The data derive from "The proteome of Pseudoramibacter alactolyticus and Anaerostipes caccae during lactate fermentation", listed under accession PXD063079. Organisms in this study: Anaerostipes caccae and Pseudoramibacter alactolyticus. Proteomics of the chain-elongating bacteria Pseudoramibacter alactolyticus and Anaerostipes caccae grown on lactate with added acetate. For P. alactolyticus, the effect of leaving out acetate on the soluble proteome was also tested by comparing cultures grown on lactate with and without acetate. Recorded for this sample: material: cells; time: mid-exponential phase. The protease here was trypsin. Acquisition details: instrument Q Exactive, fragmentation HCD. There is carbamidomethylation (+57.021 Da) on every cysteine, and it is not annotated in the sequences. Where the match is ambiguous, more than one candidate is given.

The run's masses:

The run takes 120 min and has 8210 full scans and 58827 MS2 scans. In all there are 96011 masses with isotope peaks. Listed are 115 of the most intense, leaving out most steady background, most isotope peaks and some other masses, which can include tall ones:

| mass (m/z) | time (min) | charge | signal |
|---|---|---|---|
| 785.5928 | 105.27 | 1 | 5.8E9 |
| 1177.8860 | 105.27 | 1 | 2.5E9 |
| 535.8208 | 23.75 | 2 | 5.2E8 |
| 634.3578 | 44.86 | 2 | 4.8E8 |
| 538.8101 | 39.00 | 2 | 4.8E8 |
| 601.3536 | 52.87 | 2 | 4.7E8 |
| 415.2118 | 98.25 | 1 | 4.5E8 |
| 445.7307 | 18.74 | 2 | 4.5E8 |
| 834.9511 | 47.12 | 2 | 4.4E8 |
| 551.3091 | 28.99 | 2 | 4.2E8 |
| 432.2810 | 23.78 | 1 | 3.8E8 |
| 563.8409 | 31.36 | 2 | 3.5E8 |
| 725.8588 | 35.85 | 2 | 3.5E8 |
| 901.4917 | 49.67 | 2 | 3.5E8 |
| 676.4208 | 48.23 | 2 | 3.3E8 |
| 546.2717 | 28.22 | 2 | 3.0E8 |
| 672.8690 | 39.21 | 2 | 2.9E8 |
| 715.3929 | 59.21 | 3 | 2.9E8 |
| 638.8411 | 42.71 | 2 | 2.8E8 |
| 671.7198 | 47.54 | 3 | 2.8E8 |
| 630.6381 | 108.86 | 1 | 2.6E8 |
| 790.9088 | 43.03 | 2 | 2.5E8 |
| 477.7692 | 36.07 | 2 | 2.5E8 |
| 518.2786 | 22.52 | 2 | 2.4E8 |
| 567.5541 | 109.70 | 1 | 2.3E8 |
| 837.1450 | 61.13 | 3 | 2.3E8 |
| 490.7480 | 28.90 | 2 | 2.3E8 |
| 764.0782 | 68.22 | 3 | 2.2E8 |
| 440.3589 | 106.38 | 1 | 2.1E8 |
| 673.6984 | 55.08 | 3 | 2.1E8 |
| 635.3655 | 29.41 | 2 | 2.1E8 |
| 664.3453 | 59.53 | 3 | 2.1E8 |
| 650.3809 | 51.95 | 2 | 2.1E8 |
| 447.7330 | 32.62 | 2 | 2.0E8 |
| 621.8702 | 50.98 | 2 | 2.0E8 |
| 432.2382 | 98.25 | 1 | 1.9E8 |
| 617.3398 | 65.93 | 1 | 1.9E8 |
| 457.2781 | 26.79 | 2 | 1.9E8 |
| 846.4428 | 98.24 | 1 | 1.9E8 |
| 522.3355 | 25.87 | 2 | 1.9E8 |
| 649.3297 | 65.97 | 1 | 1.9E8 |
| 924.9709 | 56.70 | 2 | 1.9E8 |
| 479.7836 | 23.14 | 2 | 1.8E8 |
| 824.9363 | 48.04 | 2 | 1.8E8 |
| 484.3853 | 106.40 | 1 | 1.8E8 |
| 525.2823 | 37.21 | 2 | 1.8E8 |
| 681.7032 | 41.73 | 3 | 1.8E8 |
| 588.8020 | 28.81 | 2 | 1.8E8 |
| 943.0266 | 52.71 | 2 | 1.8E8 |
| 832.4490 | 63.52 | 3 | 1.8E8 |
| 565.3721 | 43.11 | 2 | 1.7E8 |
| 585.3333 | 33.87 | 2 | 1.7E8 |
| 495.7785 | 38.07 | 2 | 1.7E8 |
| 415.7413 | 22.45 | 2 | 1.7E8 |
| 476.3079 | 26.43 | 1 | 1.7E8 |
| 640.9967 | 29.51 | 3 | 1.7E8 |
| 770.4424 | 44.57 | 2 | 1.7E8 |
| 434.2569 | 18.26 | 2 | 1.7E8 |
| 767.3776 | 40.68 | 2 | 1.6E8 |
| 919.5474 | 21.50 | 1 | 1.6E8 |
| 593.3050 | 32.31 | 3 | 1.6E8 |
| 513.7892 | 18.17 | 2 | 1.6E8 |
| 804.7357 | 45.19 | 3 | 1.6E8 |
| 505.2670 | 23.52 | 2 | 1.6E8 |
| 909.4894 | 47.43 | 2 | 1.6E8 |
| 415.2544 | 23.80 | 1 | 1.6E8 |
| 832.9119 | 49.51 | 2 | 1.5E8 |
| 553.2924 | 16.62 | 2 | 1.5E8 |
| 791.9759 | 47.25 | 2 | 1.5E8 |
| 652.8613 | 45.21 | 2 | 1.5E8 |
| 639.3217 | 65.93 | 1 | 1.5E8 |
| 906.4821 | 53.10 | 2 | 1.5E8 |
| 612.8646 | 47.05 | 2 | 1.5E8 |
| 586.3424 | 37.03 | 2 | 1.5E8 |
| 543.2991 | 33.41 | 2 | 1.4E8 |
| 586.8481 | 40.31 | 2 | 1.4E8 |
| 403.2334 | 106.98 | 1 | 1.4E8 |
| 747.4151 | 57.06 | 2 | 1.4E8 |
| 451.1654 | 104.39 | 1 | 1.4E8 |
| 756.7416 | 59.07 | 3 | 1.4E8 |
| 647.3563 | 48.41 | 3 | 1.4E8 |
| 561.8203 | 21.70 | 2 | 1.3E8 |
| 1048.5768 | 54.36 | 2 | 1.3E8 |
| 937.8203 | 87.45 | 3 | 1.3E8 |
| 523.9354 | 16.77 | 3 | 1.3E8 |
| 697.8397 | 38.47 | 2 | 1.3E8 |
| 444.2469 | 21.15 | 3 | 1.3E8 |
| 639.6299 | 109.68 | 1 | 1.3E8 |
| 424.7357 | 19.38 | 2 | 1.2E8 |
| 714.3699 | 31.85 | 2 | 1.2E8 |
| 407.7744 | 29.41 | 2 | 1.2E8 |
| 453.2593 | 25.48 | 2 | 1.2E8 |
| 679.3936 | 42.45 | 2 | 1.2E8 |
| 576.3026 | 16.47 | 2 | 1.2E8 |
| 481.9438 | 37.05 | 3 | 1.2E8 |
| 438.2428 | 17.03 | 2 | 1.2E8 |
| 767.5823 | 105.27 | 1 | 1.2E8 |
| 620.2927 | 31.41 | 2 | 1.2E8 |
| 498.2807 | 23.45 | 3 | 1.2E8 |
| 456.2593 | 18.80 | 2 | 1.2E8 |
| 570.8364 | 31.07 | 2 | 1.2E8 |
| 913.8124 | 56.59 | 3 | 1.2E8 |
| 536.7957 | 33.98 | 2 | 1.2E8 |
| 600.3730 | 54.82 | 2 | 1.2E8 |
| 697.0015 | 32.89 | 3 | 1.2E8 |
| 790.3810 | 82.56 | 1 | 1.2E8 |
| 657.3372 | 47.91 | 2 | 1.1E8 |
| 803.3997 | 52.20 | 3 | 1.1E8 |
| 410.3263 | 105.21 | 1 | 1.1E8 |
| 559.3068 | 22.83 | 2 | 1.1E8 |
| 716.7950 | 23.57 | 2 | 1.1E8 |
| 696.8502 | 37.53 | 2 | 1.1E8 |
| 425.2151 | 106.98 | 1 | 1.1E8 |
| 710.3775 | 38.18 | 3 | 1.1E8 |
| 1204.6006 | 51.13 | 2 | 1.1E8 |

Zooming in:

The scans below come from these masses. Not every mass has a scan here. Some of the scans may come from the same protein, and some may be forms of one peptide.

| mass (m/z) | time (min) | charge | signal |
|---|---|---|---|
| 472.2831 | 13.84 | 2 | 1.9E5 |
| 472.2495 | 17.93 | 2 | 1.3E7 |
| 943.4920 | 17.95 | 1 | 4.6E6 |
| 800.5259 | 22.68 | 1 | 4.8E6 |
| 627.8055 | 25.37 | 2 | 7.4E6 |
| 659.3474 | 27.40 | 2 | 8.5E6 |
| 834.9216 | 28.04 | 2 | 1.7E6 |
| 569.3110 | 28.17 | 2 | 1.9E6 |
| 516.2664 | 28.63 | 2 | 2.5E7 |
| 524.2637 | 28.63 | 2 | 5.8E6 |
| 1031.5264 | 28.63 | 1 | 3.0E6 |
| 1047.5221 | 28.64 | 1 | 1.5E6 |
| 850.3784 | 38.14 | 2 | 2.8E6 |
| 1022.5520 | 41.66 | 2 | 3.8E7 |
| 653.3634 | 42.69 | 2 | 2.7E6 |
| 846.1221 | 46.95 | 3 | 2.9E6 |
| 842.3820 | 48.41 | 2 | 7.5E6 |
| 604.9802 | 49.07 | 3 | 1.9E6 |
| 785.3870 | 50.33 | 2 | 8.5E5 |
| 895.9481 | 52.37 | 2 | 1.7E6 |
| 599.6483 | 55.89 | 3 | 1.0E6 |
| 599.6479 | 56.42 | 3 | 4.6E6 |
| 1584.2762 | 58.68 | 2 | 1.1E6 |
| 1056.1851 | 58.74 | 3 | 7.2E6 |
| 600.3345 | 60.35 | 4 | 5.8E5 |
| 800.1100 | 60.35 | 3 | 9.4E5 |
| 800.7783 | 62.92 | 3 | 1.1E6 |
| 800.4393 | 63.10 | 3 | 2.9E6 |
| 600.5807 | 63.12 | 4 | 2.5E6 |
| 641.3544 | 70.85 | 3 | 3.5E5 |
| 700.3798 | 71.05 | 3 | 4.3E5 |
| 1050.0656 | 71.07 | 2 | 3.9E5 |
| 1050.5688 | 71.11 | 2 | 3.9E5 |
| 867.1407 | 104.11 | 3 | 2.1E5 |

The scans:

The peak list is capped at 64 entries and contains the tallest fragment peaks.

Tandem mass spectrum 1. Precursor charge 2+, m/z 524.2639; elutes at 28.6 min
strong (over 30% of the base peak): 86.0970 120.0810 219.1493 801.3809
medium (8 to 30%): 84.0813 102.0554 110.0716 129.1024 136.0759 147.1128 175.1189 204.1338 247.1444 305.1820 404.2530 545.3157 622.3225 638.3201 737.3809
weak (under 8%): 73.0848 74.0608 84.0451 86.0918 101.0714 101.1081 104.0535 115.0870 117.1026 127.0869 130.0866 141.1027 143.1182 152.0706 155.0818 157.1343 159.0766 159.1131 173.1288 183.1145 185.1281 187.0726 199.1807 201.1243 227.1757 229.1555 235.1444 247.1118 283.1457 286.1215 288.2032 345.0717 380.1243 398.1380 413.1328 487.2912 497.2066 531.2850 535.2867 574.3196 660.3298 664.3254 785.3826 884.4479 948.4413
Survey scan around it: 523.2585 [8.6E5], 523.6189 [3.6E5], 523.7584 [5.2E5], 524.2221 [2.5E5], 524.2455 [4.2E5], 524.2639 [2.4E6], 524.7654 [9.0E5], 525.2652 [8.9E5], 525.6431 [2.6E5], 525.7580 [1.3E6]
Annotation: 147.11: y1, 204.13: y2, 305.18: y3, 404.25: y4, 638.32: y6, 801.38: y7, 948.44: y8, 247.14: b2, 129.10: y1-H2O, 130.09: y1-NH3, 487.29: y5-CH4SO, 574.32: y6-CH4SO, 737.38: y7-CH4SO, 884.45: y8-CH4SO, 219.15: a2, 159.08: int TG, 173.13: int VT-CO, 183.11: int VT-H2O, 201.12: int VT, 247.11: int M(ox)V, 380.12: int YSM(ox)-H2O, 398.14: int YSM(ox), 497.21: int YSM(ox)V, 74.06: Imm-T, 84.08: Imm-K-NH3, 101.11: Imm-K, 104.05: Imm-M, 120.08: Imm-F, 136.08: Imm-Y
Top hit: VFYSM(ox)VTGK
Conf.: near certain, 99%

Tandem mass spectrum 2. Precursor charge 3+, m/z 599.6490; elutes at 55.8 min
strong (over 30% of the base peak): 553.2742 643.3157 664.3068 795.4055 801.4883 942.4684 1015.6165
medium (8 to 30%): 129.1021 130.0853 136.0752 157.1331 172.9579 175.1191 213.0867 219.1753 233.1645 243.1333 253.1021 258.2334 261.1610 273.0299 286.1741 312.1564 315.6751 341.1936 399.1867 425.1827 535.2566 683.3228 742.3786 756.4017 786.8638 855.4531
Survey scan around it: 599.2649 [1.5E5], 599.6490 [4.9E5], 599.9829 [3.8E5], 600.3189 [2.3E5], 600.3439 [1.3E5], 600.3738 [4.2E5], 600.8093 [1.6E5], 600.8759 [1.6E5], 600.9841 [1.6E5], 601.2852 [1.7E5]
Annotation: 341.19: y3, 553.27: y5, 795.41: y7, 942.47: y8, 643.32: b6, 756.40: b7, 855.45: b8, 129.10: y1-H2O, 130.09: y1-NH3, 664.31: y6-H2O, 213.09: int PD, 233.16: int FI-CO, 243.13: int IE, 261.16: int FI, 312.16: int PDV, 399.19: int PDVS
Top hit: IPDVSMLVFIEPN(deam)GHK
Conf.: very likely, 85%
Also possible: another sequence or form [long shot, 15%]

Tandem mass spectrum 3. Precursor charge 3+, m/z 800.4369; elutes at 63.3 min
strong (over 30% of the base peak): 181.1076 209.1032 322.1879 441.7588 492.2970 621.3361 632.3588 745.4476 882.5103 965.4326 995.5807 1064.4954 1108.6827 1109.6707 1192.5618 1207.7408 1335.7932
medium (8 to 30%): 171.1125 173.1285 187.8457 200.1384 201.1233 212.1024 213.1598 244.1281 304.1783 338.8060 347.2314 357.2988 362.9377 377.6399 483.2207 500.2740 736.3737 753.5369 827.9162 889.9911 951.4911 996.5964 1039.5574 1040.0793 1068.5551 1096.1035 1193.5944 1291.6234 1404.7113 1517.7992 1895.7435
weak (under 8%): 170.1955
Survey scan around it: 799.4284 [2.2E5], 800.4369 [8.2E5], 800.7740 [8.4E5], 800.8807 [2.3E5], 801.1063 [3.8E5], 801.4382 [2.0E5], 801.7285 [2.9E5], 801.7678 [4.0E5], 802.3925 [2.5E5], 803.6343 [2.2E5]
Annotation: 347.23: y3, 632.36: y6, 745.45: y7, 882.51: y8, 441.76: y8^2, 995.58: y9, 1108.68: y10, 1207.74: y11, 1335.79: y12, 889.99: y17^2, 1039.56: y20^2, 1096.10: y21^2, 209.10: b2, 322.19: b3, 492.30: b5, 621.34: b6, 736.37: b7, 965.43: b10, 483.22: b10^2, 1064.50: b11, 1192.56: b12, 1291.62: b13, 1404.71: b14, 1517.80: b15, 827.92: b16^2, 304.18: b3-H2O, 1068.56: b21-H2O^2, 181.11: a2, 171.11: int IG, 173.13: int TV-CO, 201.12: int TV, 213.16: int VL
Top hit: HAIGLEN(deam)GDGVQVLIHIGLDTVK
Conf.: near certain, 98%

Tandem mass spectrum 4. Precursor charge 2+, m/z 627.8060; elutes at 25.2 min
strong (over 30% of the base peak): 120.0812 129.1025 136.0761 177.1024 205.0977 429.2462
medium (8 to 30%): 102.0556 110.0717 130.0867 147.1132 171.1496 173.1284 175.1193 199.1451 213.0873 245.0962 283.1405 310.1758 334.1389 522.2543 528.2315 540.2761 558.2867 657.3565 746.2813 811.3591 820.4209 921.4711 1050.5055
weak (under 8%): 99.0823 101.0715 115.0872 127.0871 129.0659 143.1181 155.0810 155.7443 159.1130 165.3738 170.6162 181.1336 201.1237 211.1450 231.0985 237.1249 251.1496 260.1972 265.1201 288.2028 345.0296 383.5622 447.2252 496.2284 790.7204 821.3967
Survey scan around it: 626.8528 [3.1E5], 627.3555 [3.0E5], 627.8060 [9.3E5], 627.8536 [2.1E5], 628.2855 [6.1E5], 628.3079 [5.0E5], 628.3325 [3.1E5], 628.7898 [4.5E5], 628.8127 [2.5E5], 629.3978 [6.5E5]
Annotation: 147.11: y1, 429.25: y4, 558.29: y5, 657.36: y6, 820.42: y7, 921.47: y8, 1050.51: y9, 205.10: b2, 334.14: b3, 129.10: y1-H2O, 130.09: y1-NH3, 540.28: y5-H2O, 177.10: a2, 127.09: int PG-CO, 155.08: int PG, 213.09: int ET-H2O, 231.10: int ET, 237.12: int TY-CO, 265.12: int TY, 283.14: int PGQ, 101.07: Imm-Q, 102.06: Imm-E, 120.08: Imm-F, 136.08: Imm-Y
Top hit: GFETYVEPGQK
Conf.: near certain, 99%

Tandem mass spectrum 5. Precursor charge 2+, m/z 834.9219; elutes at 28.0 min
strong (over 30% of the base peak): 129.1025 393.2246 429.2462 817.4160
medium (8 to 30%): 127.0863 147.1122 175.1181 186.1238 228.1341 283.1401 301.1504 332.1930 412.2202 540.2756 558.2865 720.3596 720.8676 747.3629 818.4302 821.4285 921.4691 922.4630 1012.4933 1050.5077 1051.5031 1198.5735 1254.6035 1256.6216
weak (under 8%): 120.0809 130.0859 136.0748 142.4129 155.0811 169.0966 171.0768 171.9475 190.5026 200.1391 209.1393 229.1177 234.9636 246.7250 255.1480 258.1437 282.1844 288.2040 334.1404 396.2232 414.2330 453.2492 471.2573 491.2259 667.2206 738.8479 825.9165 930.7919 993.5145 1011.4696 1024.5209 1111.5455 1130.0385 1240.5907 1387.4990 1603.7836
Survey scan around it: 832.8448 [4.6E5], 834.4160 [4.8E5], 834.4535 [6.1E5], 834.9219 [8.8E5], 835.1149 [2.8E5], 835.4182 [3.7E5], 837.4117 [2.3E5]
Annotation: 147.11: y1, 332.19: y3, 429.25: y4, 558.29: y5, 921.47: y8, 1050.51: y9, 1254.60: y11, 720.36: y13^2, 229.12: b2, 414.23: b4, 471.26: b5, 747.36: b7, 1011.47: b9, 129.10: y1-H2O, 130.09: y1-NH3, 412.22: y4-NH3, 540.28: y5-H2O, 396.22: b4-H2O, 453.25: b5-H2O, 258.14: a3, 825.92: prec-NH3^2, 127.09: int PG-CO, 155.08: int PG, 186.12: int GK, 283.14: int PGQ, 301.15: int DGK, 334.14: int GFE, 120.08: Imm-F, 136.07: Imm-Y, 720.87: y13^2+i, 1051.50: y9+i
Top hit: LDGKGFETYVEPGQK at M+1
Conf.: near certain, 99%

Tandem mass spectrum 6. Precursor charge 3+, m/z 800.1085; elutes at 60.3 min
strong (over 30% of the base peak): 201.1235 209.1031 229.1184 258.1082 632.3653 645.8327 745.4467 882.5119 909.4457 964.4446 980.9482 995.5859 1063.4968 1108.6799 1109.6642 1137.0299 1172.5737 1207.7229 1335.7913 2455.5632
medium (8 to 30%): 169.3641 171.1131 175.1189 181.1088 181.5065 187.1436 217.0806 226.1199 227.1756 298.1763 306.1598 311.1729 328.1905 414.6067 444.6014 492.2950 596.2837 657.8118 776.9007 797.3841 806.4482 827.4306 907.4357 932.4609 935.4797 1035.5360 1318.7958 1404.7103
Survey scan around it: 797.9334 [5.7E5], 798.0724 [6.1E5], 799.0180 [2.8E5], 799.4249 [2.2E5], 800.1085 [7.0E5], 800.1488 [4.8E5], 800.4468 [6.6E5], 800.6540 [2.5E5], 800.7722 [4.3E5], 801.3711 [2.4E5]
Relative to scan 3, this peptide measures about 0.99 Da lighter. The peaks in common include that scan's b5, y6, y7, y8, y9, y10, y11 and y12. Moved by the same mass, divided by the ion's charge: scan 3's b10 to 964.44, b11 to 1063.50, b16^2 to 827.43.
Annotation: 632.37: y6, 745.45: y7, 882.51: y8, 995.59: y9, 1108.68: y10, 1207.72: y11, 1335.79: y12, 209.10: b2, 492.30: b5, 311.17: b6^2, 907.44: b9, 964.44: b10, 1063.50: b11, 596.28: b12^2, 645.83: b13^2, 827.43: b16^2, 1318.80: y12-NH3, 181.11: a2, 171.11: int IG, 201.12: int TV, 217.08: int DT, 227.18: int LI, 229.12: int LD
Top hit: HAIGLENGDGVQVLIHIGLDTVK
Conf.: near certain, 99%

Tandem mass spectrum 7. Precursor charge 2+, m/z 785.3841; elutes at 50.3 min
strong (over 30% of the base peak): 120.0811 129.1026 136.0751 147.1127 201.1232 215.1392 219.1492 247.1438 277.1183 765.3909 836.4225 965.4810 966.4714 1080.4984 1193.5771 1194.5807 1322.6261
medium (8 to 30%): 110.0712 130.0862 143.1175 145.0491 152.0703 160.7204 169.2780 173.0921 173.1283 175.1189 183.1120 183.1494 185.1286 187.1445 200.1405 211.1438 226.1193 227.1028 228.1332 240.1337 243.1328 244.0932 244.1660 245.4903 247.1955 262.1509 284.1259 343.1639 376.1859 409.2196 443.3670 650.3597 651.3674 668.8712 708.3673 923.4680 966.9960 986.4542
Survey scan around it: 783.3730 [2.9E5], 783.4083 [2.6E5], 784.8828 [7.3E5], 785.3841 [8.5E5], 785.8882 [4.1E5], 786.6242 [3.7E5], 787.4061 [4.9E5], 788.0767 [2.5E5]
Annotation: 175.12: y1, 262.15: y2, 409.22: y3, 650.36: y5, 765.39: y6, 836.42: y7, 965.48: y8, 1080.50: y9, 1193.58: y10, 1322.63: y11, 247.14: b2, 376.19: b3, 219.15: a2, 215.14: int EL-CO, 243.13: int EL, 244.09: int DQ, 277.12: int FE, 120.08: Imm-F, 651.37: y5+i, 1194.58: y10+i
Top hit: VFELDEADQIFSR at M+1
Conf.: near certain, 99%

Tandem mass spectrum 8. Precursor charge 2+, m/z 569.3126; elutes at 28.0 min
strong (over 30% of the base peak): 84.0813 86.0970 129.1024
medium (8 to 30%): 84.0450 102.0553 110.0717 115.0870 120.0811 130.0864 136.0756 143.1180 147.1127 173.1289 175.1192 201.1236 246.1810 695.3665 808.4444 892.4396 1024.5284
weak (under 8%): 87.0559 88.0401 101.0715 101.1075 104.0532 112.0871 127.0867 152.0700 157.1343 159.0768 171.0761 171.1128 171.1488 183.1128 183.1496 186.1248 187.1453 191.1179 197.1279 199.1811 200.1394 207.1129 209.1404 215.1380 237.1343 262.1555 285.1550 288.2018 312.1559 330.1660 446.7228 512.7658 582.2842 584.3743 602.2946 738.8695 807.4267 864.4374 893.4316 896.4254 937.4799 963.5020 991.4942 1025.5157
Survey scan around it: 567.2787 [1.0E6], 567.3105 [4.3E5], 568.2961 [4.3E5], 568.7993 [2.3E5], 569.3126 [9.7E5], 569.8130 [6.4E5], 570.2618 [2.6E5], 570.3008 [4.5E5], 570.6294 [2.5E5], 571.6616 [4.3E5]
Annotation: 147.11: y1, 695.37: y5, 808.44: y6, 1024.53: y8, 512.77: y8^2, 201.12: b2, 330.17: b3, 991.49: b8, 129.10: y1-H2O, 130.09: y1-NH3, 183.11: b2-H2O, 312.16: b3-H2O, 173.13: a2, 84.05: Imm-E-H2O, 84.08: Imm-K-NH3, 86.10: Imm-L/I, 101.07: Imm-Q, 101.11: Imm-K, 102.06: Imm-E, 136.08: Imm-Y
Top hit: LSEIEYQKK
Conf.: likely, 65%
Also possible: another sequence or form [long shot, 35%]

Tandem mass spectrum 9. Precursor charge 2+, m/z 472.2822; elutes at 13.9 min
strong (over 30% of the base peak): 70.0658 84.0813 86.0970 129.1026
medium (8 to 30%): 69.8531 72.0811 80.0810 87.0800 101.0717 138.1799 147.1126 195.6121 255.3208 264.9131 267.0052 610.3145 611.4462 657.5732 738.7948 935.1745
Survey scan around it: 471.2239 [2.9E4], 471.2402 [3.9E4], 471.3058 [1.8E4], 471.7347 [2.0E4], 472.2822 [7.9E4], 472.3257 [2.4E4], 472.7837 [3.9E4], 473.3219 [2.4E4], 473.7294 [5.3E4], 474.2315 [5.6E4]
Annotation: none made
Top hit: no peptide assigned

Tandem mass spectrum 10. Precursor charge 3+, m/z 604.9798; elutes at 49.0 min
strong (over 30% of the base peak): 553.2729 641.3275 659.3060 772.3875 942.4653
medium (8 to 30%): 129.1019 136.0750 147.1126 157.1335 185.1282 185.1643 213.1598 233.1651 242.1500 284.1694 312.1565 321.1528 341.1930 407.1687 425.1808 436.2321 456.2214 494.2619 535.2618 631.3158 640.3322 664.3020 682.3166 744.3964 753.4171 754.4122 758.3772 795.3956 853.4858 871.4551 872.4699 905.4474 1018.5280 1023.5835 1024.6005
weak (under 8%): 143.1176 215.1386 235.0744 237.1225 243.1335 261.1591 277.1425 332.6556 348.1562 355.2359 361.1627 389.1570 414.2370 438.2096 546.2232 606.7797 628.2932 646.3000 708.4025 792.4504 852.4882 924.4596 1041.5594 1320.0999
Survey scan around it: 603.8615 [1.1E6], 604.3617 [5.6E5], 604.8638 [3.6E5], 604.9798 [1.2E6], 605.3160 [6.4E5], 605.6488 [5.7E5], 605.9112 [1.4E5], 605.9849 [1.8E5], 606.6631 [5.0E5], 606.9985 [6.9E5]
Against scan 2, the neutral mass is about 15.99 Da heavier. The peaks in common include scan 2's y3, y5, y7 and y8. Shifted by that mass: scan 2's b6 to 659.31, b7 to 772.39, b8 to 871.46.
Annotation: 147.11: y1, 284.17: y2, 341.19: y3, 456.22: y4, 553.27: y5, 277.14: y5^2, 682.32: y6, 795.40: y7, 942.47: y8, 659.31: b6, 772.39: b7, 871.46: b8, 1018.53: b9, 129.10: y1-H2O, 438.21: y4-H2O, 664.30: y6-H2O, 332.66: y6-H2O^2, 924.46: y8-H2O, 494.26: b5-H2O, 631.32: a6, 744.40: a7, 185.16: int LV-CO, 213.16: int LV, 215.14: int IE-CO, 233.17: int FI-CO, 235.07: int SM(ox), 243.13: int IE, 261.16: int FI, 312.16: int PDV, 348.16: int SM(ox)L, 407.17: int PN(deam)GH, 546.22: int PDVSM(ox)
Top hit: IPDVSM(ox)LVFIEPN(deam)GHK
Conf.: very likely, 95%

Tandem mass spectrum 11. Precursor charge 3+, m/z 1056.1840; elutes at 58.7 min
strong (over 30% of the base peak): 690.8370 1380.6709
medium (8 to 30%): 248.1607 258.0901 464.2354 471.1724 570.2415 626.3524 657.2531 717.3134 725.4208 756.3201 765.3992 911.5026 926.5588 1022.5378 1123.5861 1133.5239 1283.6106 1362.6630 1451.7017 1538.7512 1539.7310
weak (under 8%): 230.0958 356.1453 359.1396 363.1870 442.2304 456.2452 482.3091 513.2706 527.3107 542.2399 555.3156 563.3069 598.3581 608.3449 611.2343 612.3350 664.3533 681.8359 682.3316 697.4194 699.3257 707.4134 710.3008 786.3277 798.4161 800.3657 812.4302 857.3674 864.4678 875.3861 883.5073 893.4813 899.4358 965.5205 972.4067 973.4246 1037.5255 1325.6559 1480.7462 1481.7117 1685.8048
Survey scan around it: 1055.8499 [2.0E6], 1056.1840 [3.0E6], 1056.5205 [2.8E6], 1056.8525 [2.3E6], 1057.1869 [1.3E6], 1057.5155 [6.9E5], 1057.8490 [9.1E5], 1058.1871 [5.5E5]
Annotation: 248.16: y2, 363.19: y3, 464.24: y4, 563.31: y5, 664.35: y6, 765.40: y7, 864.47: y8, 965.52: y9, 1022.54: y10, 1123.59: y11, 1283.61: y12, 1380.67: y13, 690.84: y13^2, 1451.70: y14, 1538.75: y15, 1685.80: y16, 1362.66: y25^2, 442.23: b5, 555.32: b6, 626.35: b7, 725.42: b8, 911.50: b9, 1480.75: b14, 681.84: y13-H2O^2, 682.33: y13-NH3^2, 608.34: b7-H2O, 707.41: b8-H2O, 893.48: b9-H2O, 598.36: a7, 883.51: a9, 230.10: int PC-CO, 258.09: int PC, 356.15: int PEE, 359.14: int PCT, 471.17: int PEED, 570.24: int PEEDV, 717.31: int PEEDVF
Top hit: VLGDGIAVWPEEDVFSAPCTGTVTTVTDTK at M+1
Conf.: near certain, 99%

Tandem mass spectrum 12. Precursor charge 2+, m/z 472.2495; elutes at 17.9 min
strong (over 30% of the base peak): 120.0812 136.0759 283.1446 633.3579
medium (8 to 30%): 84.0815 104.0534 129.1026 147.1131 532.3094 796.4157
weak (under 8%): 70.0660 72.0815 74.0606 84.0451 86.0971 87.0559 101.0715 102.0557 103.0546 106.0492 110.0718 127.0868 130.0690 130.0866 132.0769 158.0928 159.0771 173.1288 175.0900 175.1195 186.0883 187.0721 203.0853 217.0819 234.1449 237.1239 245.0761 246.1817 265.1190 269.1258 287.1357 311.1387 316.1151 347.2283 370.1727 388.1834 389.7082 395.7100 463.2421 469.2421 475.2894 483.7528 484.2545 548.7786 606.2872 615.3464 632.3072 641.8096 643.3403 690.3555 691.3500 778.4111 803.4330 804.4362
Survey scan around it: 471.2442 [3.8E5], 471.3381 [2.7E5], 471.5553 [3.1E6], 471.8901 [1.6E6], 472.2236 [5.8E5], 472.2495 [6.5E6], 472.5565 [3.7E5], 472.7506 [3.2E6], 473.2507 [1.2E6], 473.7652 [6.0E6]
Annotation: 147.11: y1, 246.18: y2, 347.23: y3, 475.29: y4, 532.31: y5, 633.36: y6, 796.42: y7, 311.14: b2, 129.10: y1-H2O, 130.09: y1-NH3, 615.35: y6-H2O, 778.41: y7-H2O, 389.71: y7-H2O^2, 283.14: a2, 463.24: prec-H2O^2, 158.09: int GQ-CO, 159.08: int TG, 186.09: int GQ, 237.12: int YT-CO, 265.12: int YT, 269.13: int TGQ-H2O, 287.14: int TGQ, 388.18: int TGQT, 72.08: Imm-V, 74.06: Imm-T, 84.05: Imm-Q-NH3, 84.08: Imm-K-NH3, 101.07: Imm-Q, 120.08: Imm-F, 136.08: Imm-Y
Top hit: FYTGQTVK
Conf.: near certain, 99%

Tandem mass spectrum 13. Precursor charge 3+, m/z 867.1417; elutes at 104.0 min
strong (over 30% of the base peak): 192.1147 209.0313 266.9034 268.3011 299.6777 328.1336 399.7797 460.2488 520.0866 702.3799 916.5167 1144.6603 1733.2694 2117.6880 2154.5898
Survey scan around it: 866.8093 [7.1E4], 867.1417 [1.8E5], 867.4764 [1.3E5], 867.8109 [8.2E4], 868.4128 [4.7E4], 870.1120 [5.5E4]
Annotation: 460.25: y4, 702.38: y6, 916.52: y8
Top hit: EALSQITDQTVGVLVQTLIEGLDR at M+1
Conf.: toss-up, 60%
Also possible: another sequence or form [toss-up, 40%]

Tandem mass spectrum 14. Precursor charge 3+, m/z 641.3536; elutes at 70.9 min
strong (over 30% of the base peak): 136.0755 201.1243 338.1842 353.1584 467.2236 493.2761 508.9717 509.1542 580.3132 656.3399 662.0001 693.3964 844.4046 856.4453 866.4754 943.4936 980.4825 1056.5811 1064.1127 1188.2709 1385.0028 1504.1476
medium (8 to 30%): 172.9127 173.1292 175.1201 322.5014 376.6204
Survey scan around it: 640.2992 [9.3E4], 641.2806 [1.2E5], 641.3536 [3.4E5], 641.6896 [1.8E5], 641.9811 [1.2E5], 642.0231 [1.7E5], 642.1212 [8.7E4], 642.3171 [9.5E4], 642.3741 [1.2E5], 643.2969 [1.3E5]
Annotation: 175.12: y1, 338.18: y2, 467.22: y3, 580.31: y4, 693.40: y5, 856.45: y6, 943.49: y7, 1056.58: y8, 493.28: b4, 656.34: b5, 866.48: b7, 173.13: int IS-CO, 201.12: int IS, 136.08: Imm-Y
Top hit: IEHLYPIISYILEYR
Conf.: near certain, 99%

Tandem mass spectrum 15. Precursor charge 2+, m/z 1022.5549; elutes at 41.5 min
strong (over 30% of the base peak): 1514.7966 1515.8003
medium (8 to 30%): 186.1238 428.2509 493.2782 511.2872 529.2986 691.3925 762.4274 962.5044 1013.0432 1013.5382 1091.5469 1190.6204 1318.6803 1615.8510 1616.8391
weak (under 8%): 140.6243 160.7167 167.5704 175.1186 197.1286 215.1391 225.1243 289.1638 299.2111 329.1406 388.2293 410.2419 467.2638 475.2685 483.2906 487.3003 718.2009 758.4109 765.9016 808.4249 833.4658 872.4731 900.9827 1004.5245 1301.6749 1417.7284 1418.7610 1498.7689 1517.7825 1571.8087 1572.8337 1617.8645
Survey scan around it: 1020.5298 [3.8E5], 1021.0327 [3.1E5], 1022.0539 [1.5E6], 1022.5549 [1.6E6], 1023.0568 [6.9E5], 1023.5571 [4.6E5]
Annotation: none made
Top hit: no confident match

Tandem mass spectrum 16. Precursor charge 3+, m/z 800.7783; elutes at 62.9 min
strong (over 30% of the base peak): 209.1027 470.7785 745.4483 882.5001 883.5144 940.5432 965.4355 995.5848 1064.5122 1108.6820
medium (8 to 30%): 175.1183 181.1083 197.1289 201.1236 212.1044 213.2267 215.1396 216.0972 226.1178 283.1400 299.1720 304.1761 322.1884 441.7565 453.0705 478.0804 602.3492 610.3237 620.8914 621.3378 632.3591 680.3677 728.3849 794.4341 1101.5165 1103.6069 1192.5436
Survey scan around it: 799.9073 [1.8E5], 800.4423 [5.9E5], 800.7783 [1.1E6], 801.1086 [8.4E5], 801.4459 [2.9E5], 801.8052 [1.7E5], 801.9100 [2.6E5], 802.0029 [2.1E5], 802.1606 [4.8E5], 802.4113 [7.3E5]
Annotation: 632.36: y6, 745.45: y7, 882.50: y8, 441.76: y8^2, 995.58: y9, 1108.68: y10, 209.10: b2, 322.19: b3, 621.34: b6, 965.44: b10, 1064.51: b11, 1192.54: b12, 304.18: b3-H2O, 181.11: a2, 794.43: prec-H2O^3, 201.12: int TV
Top hit: HAIGLEN(deam)GDGVQVLIHIGLDTVK at M+1
Conf.: very likely, 85%
Also possible: another sequence or form [long shot, 15%]

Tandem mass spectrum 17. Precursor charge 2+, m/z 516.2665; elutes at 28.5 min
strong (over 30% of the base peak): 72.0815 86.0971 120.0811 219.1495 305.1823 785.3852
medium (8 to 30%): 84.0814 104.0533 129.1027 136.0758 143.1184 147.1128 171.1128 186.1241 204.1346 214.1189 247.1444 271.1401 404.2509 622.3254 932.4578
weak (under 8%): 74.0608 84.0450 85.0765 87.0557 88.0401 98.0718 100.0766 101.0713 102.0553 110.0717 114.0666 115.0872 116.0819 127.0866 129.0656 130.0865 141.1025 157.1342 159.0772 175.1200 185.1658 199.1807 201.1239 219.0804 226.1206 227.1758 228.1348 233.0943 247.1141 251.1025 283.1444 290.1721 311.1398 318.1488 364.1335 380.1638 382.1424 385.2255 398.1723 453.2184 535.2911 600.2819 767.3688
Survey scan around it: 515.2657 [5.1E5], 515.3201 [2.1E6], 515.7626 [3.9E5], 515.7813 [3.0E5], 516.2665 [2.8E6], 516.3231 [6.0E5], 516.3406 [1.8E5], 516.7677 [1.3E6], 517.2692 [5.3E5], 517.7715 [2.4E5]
Compared with scan 1, this peptide measures about 15.99 Da lighter. Recurring here: that scan's b2, y1, y2, y3 and y4. Moved by the same mass: that scan's y6 to 622.33, y7 to 785.39, y8 to 932.46.
Annotation: 147.11: y1, 204.13: y2, 305.18: y3, 404.25: y4, 535.29: y5, 622.33: y6, 785.39: y7, 932.46: y8, 247.14: b2, 129.10: y1-H2O, 130.09: y1-NH3, 186.12: y2-H2O, 219.15: a2, 159.08: int TG, 201.12: int VT, 219.08: int SM, 233.09: int YS-H2O, 251.10: int YS, 283.14: int FY-CO, 311.14: int FY, 318.15: int SMV, 364.13: int YSM-H2O, 380.16: int FYS-H2O, 382.14: int YSM, 398.17: int FYS, 72.08: Imm-V, 74.06: Imm-T, 84.08: Imm-K-NH3, 104.05: Imm-M, 120.08: Imm-F, 136.08: Imm-Y
Top hit: VFYSMVTGK
Conf.: near certain, 99%

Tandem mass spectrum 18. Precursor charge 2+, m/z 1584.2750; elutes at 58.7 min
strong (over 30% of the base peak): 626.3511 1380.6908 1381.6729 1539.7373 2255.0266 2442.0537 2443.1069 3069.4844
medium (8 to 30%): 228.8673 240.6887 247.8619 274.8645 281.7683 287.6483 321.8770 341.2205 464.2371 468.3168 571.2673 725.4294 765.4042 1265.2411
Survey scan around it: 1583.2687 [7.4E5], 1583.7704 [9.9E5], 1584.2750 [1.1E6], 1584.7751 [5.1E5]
Annotation: 464.24: y4, 765.40: y7, 1380.69: y13, 2255.03: y21, 626.35: b7, 725.43: b8, 1381.67: b13, 341.22: int GIAV
Top hit: VLGDGIAVWPEEDVFSAPCTGTVTTVTDTK at M+2
Conf.: toss-up, 60%
Also possible: another sequence or form [toss-up, 40%]

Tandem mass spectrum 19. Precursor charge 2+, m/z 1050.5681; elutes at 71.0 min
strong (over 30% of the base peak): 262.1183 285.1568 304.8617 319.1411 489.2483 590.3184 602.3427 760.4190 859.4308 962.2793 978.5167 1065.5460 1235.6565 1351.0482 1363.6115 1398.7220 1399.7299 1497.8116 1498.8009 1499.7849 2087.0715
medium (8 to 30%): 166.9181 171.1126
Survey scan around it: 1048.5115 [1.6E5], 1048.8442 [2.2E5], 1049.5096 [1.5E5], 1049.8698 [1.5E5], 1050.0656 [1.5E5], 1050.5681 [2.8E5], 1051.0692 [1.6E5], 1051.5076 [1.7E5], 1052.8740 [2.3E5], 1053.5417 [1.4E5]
Annotation: 590.32: y5, 760.42: y7, 978.52: y9, 1065.55: y10, 1235.66: y12, 1398.72: y13, 1497.81: y14, 171.11: b2, 285.16: b3, 489.25: b5, 262.12: int NF, 319.14: int NFG, 1399.73: y13+i
Top hit: AVNFGIVYGLSAFGLSQDLK at M+1
Conf.: near certain, 99%

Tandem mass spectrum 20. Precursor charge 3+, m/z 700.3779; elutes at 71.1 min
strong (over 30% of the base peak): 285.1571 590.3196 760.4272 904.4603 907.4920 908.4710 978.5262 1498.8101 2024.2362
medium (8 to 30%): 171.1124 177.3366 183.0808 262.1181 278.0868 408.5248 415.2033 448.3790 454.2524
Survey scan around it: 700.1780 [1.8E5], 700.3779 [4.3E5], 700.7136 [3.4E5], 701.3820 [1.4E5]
Annotation: 590.32: y5, 760.43: y7, 907.49: y8, 454.25: y8^2, 978.53: y9, 171.11: b2, 285.16: b3, 415.20: b4-NH3, 904.46: b9-NH3, 262.12: int NF
Top hit: AVNFGIVYGLSAFGLSQDLK
Conf.: very likely, 90%

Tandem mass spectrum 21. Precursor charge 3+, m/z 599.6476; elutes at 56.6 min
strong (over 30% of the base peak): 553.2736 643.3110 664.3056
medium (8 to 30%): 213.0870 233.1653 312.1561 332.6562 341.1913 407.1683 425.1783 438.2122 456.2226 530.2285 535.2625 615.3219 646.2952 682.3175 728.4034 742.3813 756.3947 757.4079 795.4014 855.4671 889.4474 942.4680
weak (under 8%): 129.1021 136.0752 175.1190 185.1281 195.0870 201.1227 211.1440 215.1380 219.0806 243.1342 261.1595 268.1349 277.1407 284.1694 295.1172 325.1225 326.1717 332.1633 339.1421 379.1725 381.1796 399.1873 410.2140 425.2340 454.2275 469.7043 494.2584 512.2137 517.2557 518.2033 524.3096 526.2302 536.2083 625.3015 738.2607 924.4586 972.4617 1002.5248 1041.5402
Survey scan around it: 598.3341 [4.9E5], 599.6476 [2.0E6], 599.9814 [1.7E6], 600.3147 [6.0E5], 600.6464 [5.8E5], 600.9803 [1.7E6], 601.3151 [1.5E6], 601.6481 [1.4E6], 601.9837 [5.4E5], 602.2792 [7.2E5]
The same precursor as scan 2. Recurring here: scan 2's b6, b7, b8, y3, y5, y7 and y8.
Annotation: 284.17: y2, 341.19: y3, 456.22: y4, 553.27: y5, 277.14: y5^2, 682.32: y6, 795.40: y7, 942.47: y8, 1041.54: y9, 211.14: b2, 326.17: b3, 425.23: b4, 643.31: b6, 756.39: b7, 855.47: b8, 1002.52: b9, 129.10: y1-H2O, 438.21: y4-H2O, 664.31: y6-H2O, 332.66: y6-H2O^2, 924.46: y8-H2O, 494.26: b5-H2O, 625.30: b6-H2O, 615.32: a6, 728.40: a7, 195.09: int GH, 213.09: int PD, 215.14: int IE-CO, 219.08: int SM, 233.17: int FI-CO, 243.13: int IE, 261.16: int FI, 312.16: int PDV, 332.16: int SML, 399.19: int PDVS, 407.17: int PN(deam)GH, 530.23: int PDVSM
Top hit: IPDVSMLVFIEPN(deam)GHK
Conf.: very likely, 95%

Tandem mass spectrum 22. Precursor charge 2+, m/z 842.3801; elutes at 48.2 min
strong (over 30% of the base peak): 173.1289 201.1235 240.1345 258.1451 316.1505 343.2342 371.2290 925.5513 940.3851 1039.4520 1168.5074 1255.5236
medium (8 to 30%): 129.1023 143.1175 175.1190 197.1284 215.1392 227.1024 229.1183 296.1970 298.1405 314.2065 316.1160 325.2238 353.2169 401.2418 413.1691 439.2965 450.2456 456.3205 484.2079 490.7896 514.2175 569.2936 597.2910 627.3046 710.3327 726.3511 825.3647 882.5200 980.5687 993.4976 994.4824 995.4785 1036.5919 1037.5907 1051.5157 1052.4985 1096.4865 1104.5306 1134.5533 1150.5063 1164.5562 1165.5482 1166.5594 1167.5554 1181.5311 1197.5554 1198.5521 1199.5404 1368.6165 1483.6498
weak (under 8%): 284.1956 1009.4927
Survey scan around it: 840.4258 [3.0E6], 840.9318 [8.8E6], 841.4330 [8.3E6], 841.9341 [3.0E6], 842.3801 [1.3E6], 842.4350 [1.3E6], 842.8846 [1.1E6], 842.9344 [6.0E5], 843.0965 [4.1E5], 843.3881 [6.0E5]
Annotation: 175.12: y1, 450.25: y4, 710.33: y6, 825.36: y7, 940.39: y8, 1039.45: y9, 1168.51: y10, 1255.52: y11, 1368.62: y12, 1483.65: y13, 201.12: b2, 316.15: b3, 298.14: b3-H2O, 627.30: b6-H2O, 173.13: a2, 229.12: int ID
Top hit: SIDLSEVDDEMFAGR
Conf.: near certain, 99%

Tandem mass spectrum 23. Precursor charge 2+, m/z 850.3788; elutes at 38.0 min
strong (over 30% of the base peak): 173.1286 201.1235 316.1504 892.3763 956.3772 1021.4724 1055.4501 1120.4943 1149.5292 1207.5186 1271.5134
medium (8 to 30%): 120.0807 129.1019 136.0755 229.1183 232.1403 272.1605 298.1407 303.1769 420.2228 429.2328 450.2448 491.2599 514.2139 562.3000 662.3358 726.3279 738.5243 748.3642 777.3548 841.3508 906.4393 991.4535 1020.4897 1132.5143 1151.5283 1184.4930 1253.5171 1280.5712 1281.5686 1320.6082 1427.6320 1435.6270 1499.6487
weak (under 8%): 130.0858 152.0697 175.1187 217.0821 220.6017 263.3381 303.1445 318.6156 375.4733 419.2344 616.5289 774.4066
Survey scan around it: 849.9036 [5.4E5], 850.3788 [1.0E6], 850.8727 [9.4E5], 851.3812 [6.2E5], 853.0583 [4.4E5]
Against scan 22, the neutral mass is about 16.00 Da heavier. The peaks in common include that scan's b2, b3, y1 and y4. Shifted by that mass: that scan's y6 to 726.33, y7 to 841.35, y8 to 956.38, y9 to 1055.45, y10 to 1184.49.
Annotation: 175.12: y1, 232.14: y2, 303.18: y3, 450.24: y4, 726.33: y6, 841.35: y7, 956.38: y8, 1055.45: y9, 1184.49: y10, 1271.51: y11, 1499.65: y13, 201.12: b2, 316.15: b3, 429.23: b4, 777.35: y7-CH4SO, 892.38: y8-CH4SO, 991.45: y9-CH4SO, 1120.49: y10-CH4SO, 1207.52: y11-CH4SO, 1253.52: y11-H2O, 1320.61: y12-CH4SO, 1435.63: y13-CH4SO, 298.14: b3-H2O, 173.13: a2, 217.08: int SE, 229.12: int ID, 120.08: Imm-F
Top hit: SIDLSEVDDEM(ox)FAGR
Conf.: near certain, 99%

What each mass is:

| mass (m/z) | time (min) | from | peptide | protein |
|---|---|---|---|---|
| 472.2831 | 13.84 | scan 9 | no label | - |
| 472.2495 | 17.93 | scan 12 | FYTGQTVK | ptbA |
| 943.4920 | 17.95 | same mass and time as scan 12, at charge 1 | FYTGQTVK | ptbA |
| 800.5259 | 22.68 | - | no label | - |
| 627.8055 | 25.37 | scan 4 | GFETYVEPGQK | ptbA |
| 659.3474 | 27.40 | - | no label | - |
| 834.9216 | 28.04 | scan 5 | LDGKGFETYVEPGQK at M+1 | ptbA |
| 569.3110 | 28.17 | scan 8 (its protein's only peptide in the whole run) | LSEIEYQKK (uncertain) | Uncharacterized protein (B0M9F9), if the peptide is right (rests on one peptide) |
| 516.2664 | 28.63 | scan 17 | VFYSMVTGK | ptbA |
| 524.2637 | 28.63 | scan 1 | VFYSM(ox)VTGK | ptbA |
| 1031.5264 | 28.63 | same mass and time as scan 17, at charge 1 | VFYSMVTGK | ptbA |
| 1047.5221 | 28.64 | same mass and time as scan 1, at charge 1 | VFYSM(ox)VTGK | ptbA |
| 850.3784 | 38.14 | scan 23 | SIDLSEVDDEM(ox)FAGR | ptbA |
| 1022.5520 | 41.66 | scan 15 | no label | - |
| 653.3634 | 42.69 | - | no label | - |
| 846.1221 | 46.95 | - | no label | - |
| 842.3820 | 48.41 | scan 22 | SIDLSEVDDEMFAGR | ptbA |
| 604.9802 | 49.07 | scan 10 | IPDVSM(ox)LVFIEPN(deam)GHK | ptbA |
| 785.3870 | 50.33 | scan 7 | VFELDEADQIFSR at M+1 | polA |
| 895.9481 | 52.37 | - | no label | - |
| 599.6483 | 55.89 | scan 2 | IPDVSMLVFIEPN(deam)GHK | ptbA |
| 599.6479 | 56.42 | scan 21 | IPDVSMLVFIEPN(deam)GHK | ptbA |
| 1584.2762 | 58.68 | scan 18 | VLGDGIAVWPEEDVFSAPCTGTVTTVTDTK at M+2 (uncertain) | ptbA, if the peptide is right |
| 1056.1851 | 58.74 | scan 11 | VLGDGIAVWPEEDVFSAPCTGTVTTVTDTK at M+1 | ptbA |
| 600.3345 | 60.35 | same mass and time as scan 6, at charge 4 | HAIGLENGDGVQVLIHIGLDTVK | ptbA |
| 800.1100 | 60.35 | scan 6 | HAIGLENGDGVQVLIHIGLDTVK | ptbA |
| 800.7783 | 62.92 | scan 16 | HAIGLEN(deam)GDGVQVLIHIGLDTVK at M+1 | ptbA |
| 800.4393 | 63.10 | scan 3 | HAIGLEN(deam)GDGVQVLIHIGLDTVK | ptbA |
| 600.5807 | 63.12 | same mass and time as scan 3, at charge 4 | HAIGLEN(deam)GDGVQVLIHIGLDTVK | ptbA |
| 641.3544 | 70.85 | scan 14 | IEHLYPIISYILEYR | polA |
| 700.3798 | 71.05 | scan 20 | AVNFGIVYGLSAFGLSQDLK | polA |
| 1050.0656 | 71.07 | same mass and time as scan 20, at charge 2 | AVNFGIVYGLSAFGLSQDLK | polA |
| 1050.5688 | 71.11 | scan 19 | AVNFGIVYGLSAFGLSQDLK at M+1 | polA |
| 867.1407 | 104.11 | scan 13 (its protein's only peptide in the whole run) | EALSQITDQTVGVLVQTLIEGLDR at M+1 (uncertain) | UvrABC system protein A (B0MC79), if the peptide is right (rests on one peptide) |

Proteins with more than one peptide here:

- Scans 1, 2, 3, 4, 5, 6, 10, 11, 12, 16, 17, 21, 22 and 23: 8 peptides of PTS system, glucose subfamily, IIA component (ptbA, B0MHY1, Anaerostipes caccae). These scans cover residues 14-105, 125-140 and 144-151 of its 161 residues. Scan 18 may belong here too.
- Scans 7, 14, 19 and 20: 3 peptides of DNA polymerase I (polA, B0ME26, Anaerostipes caccae). These scans cover residues 305-317, 570-584 and 711-730 of its 880 residues.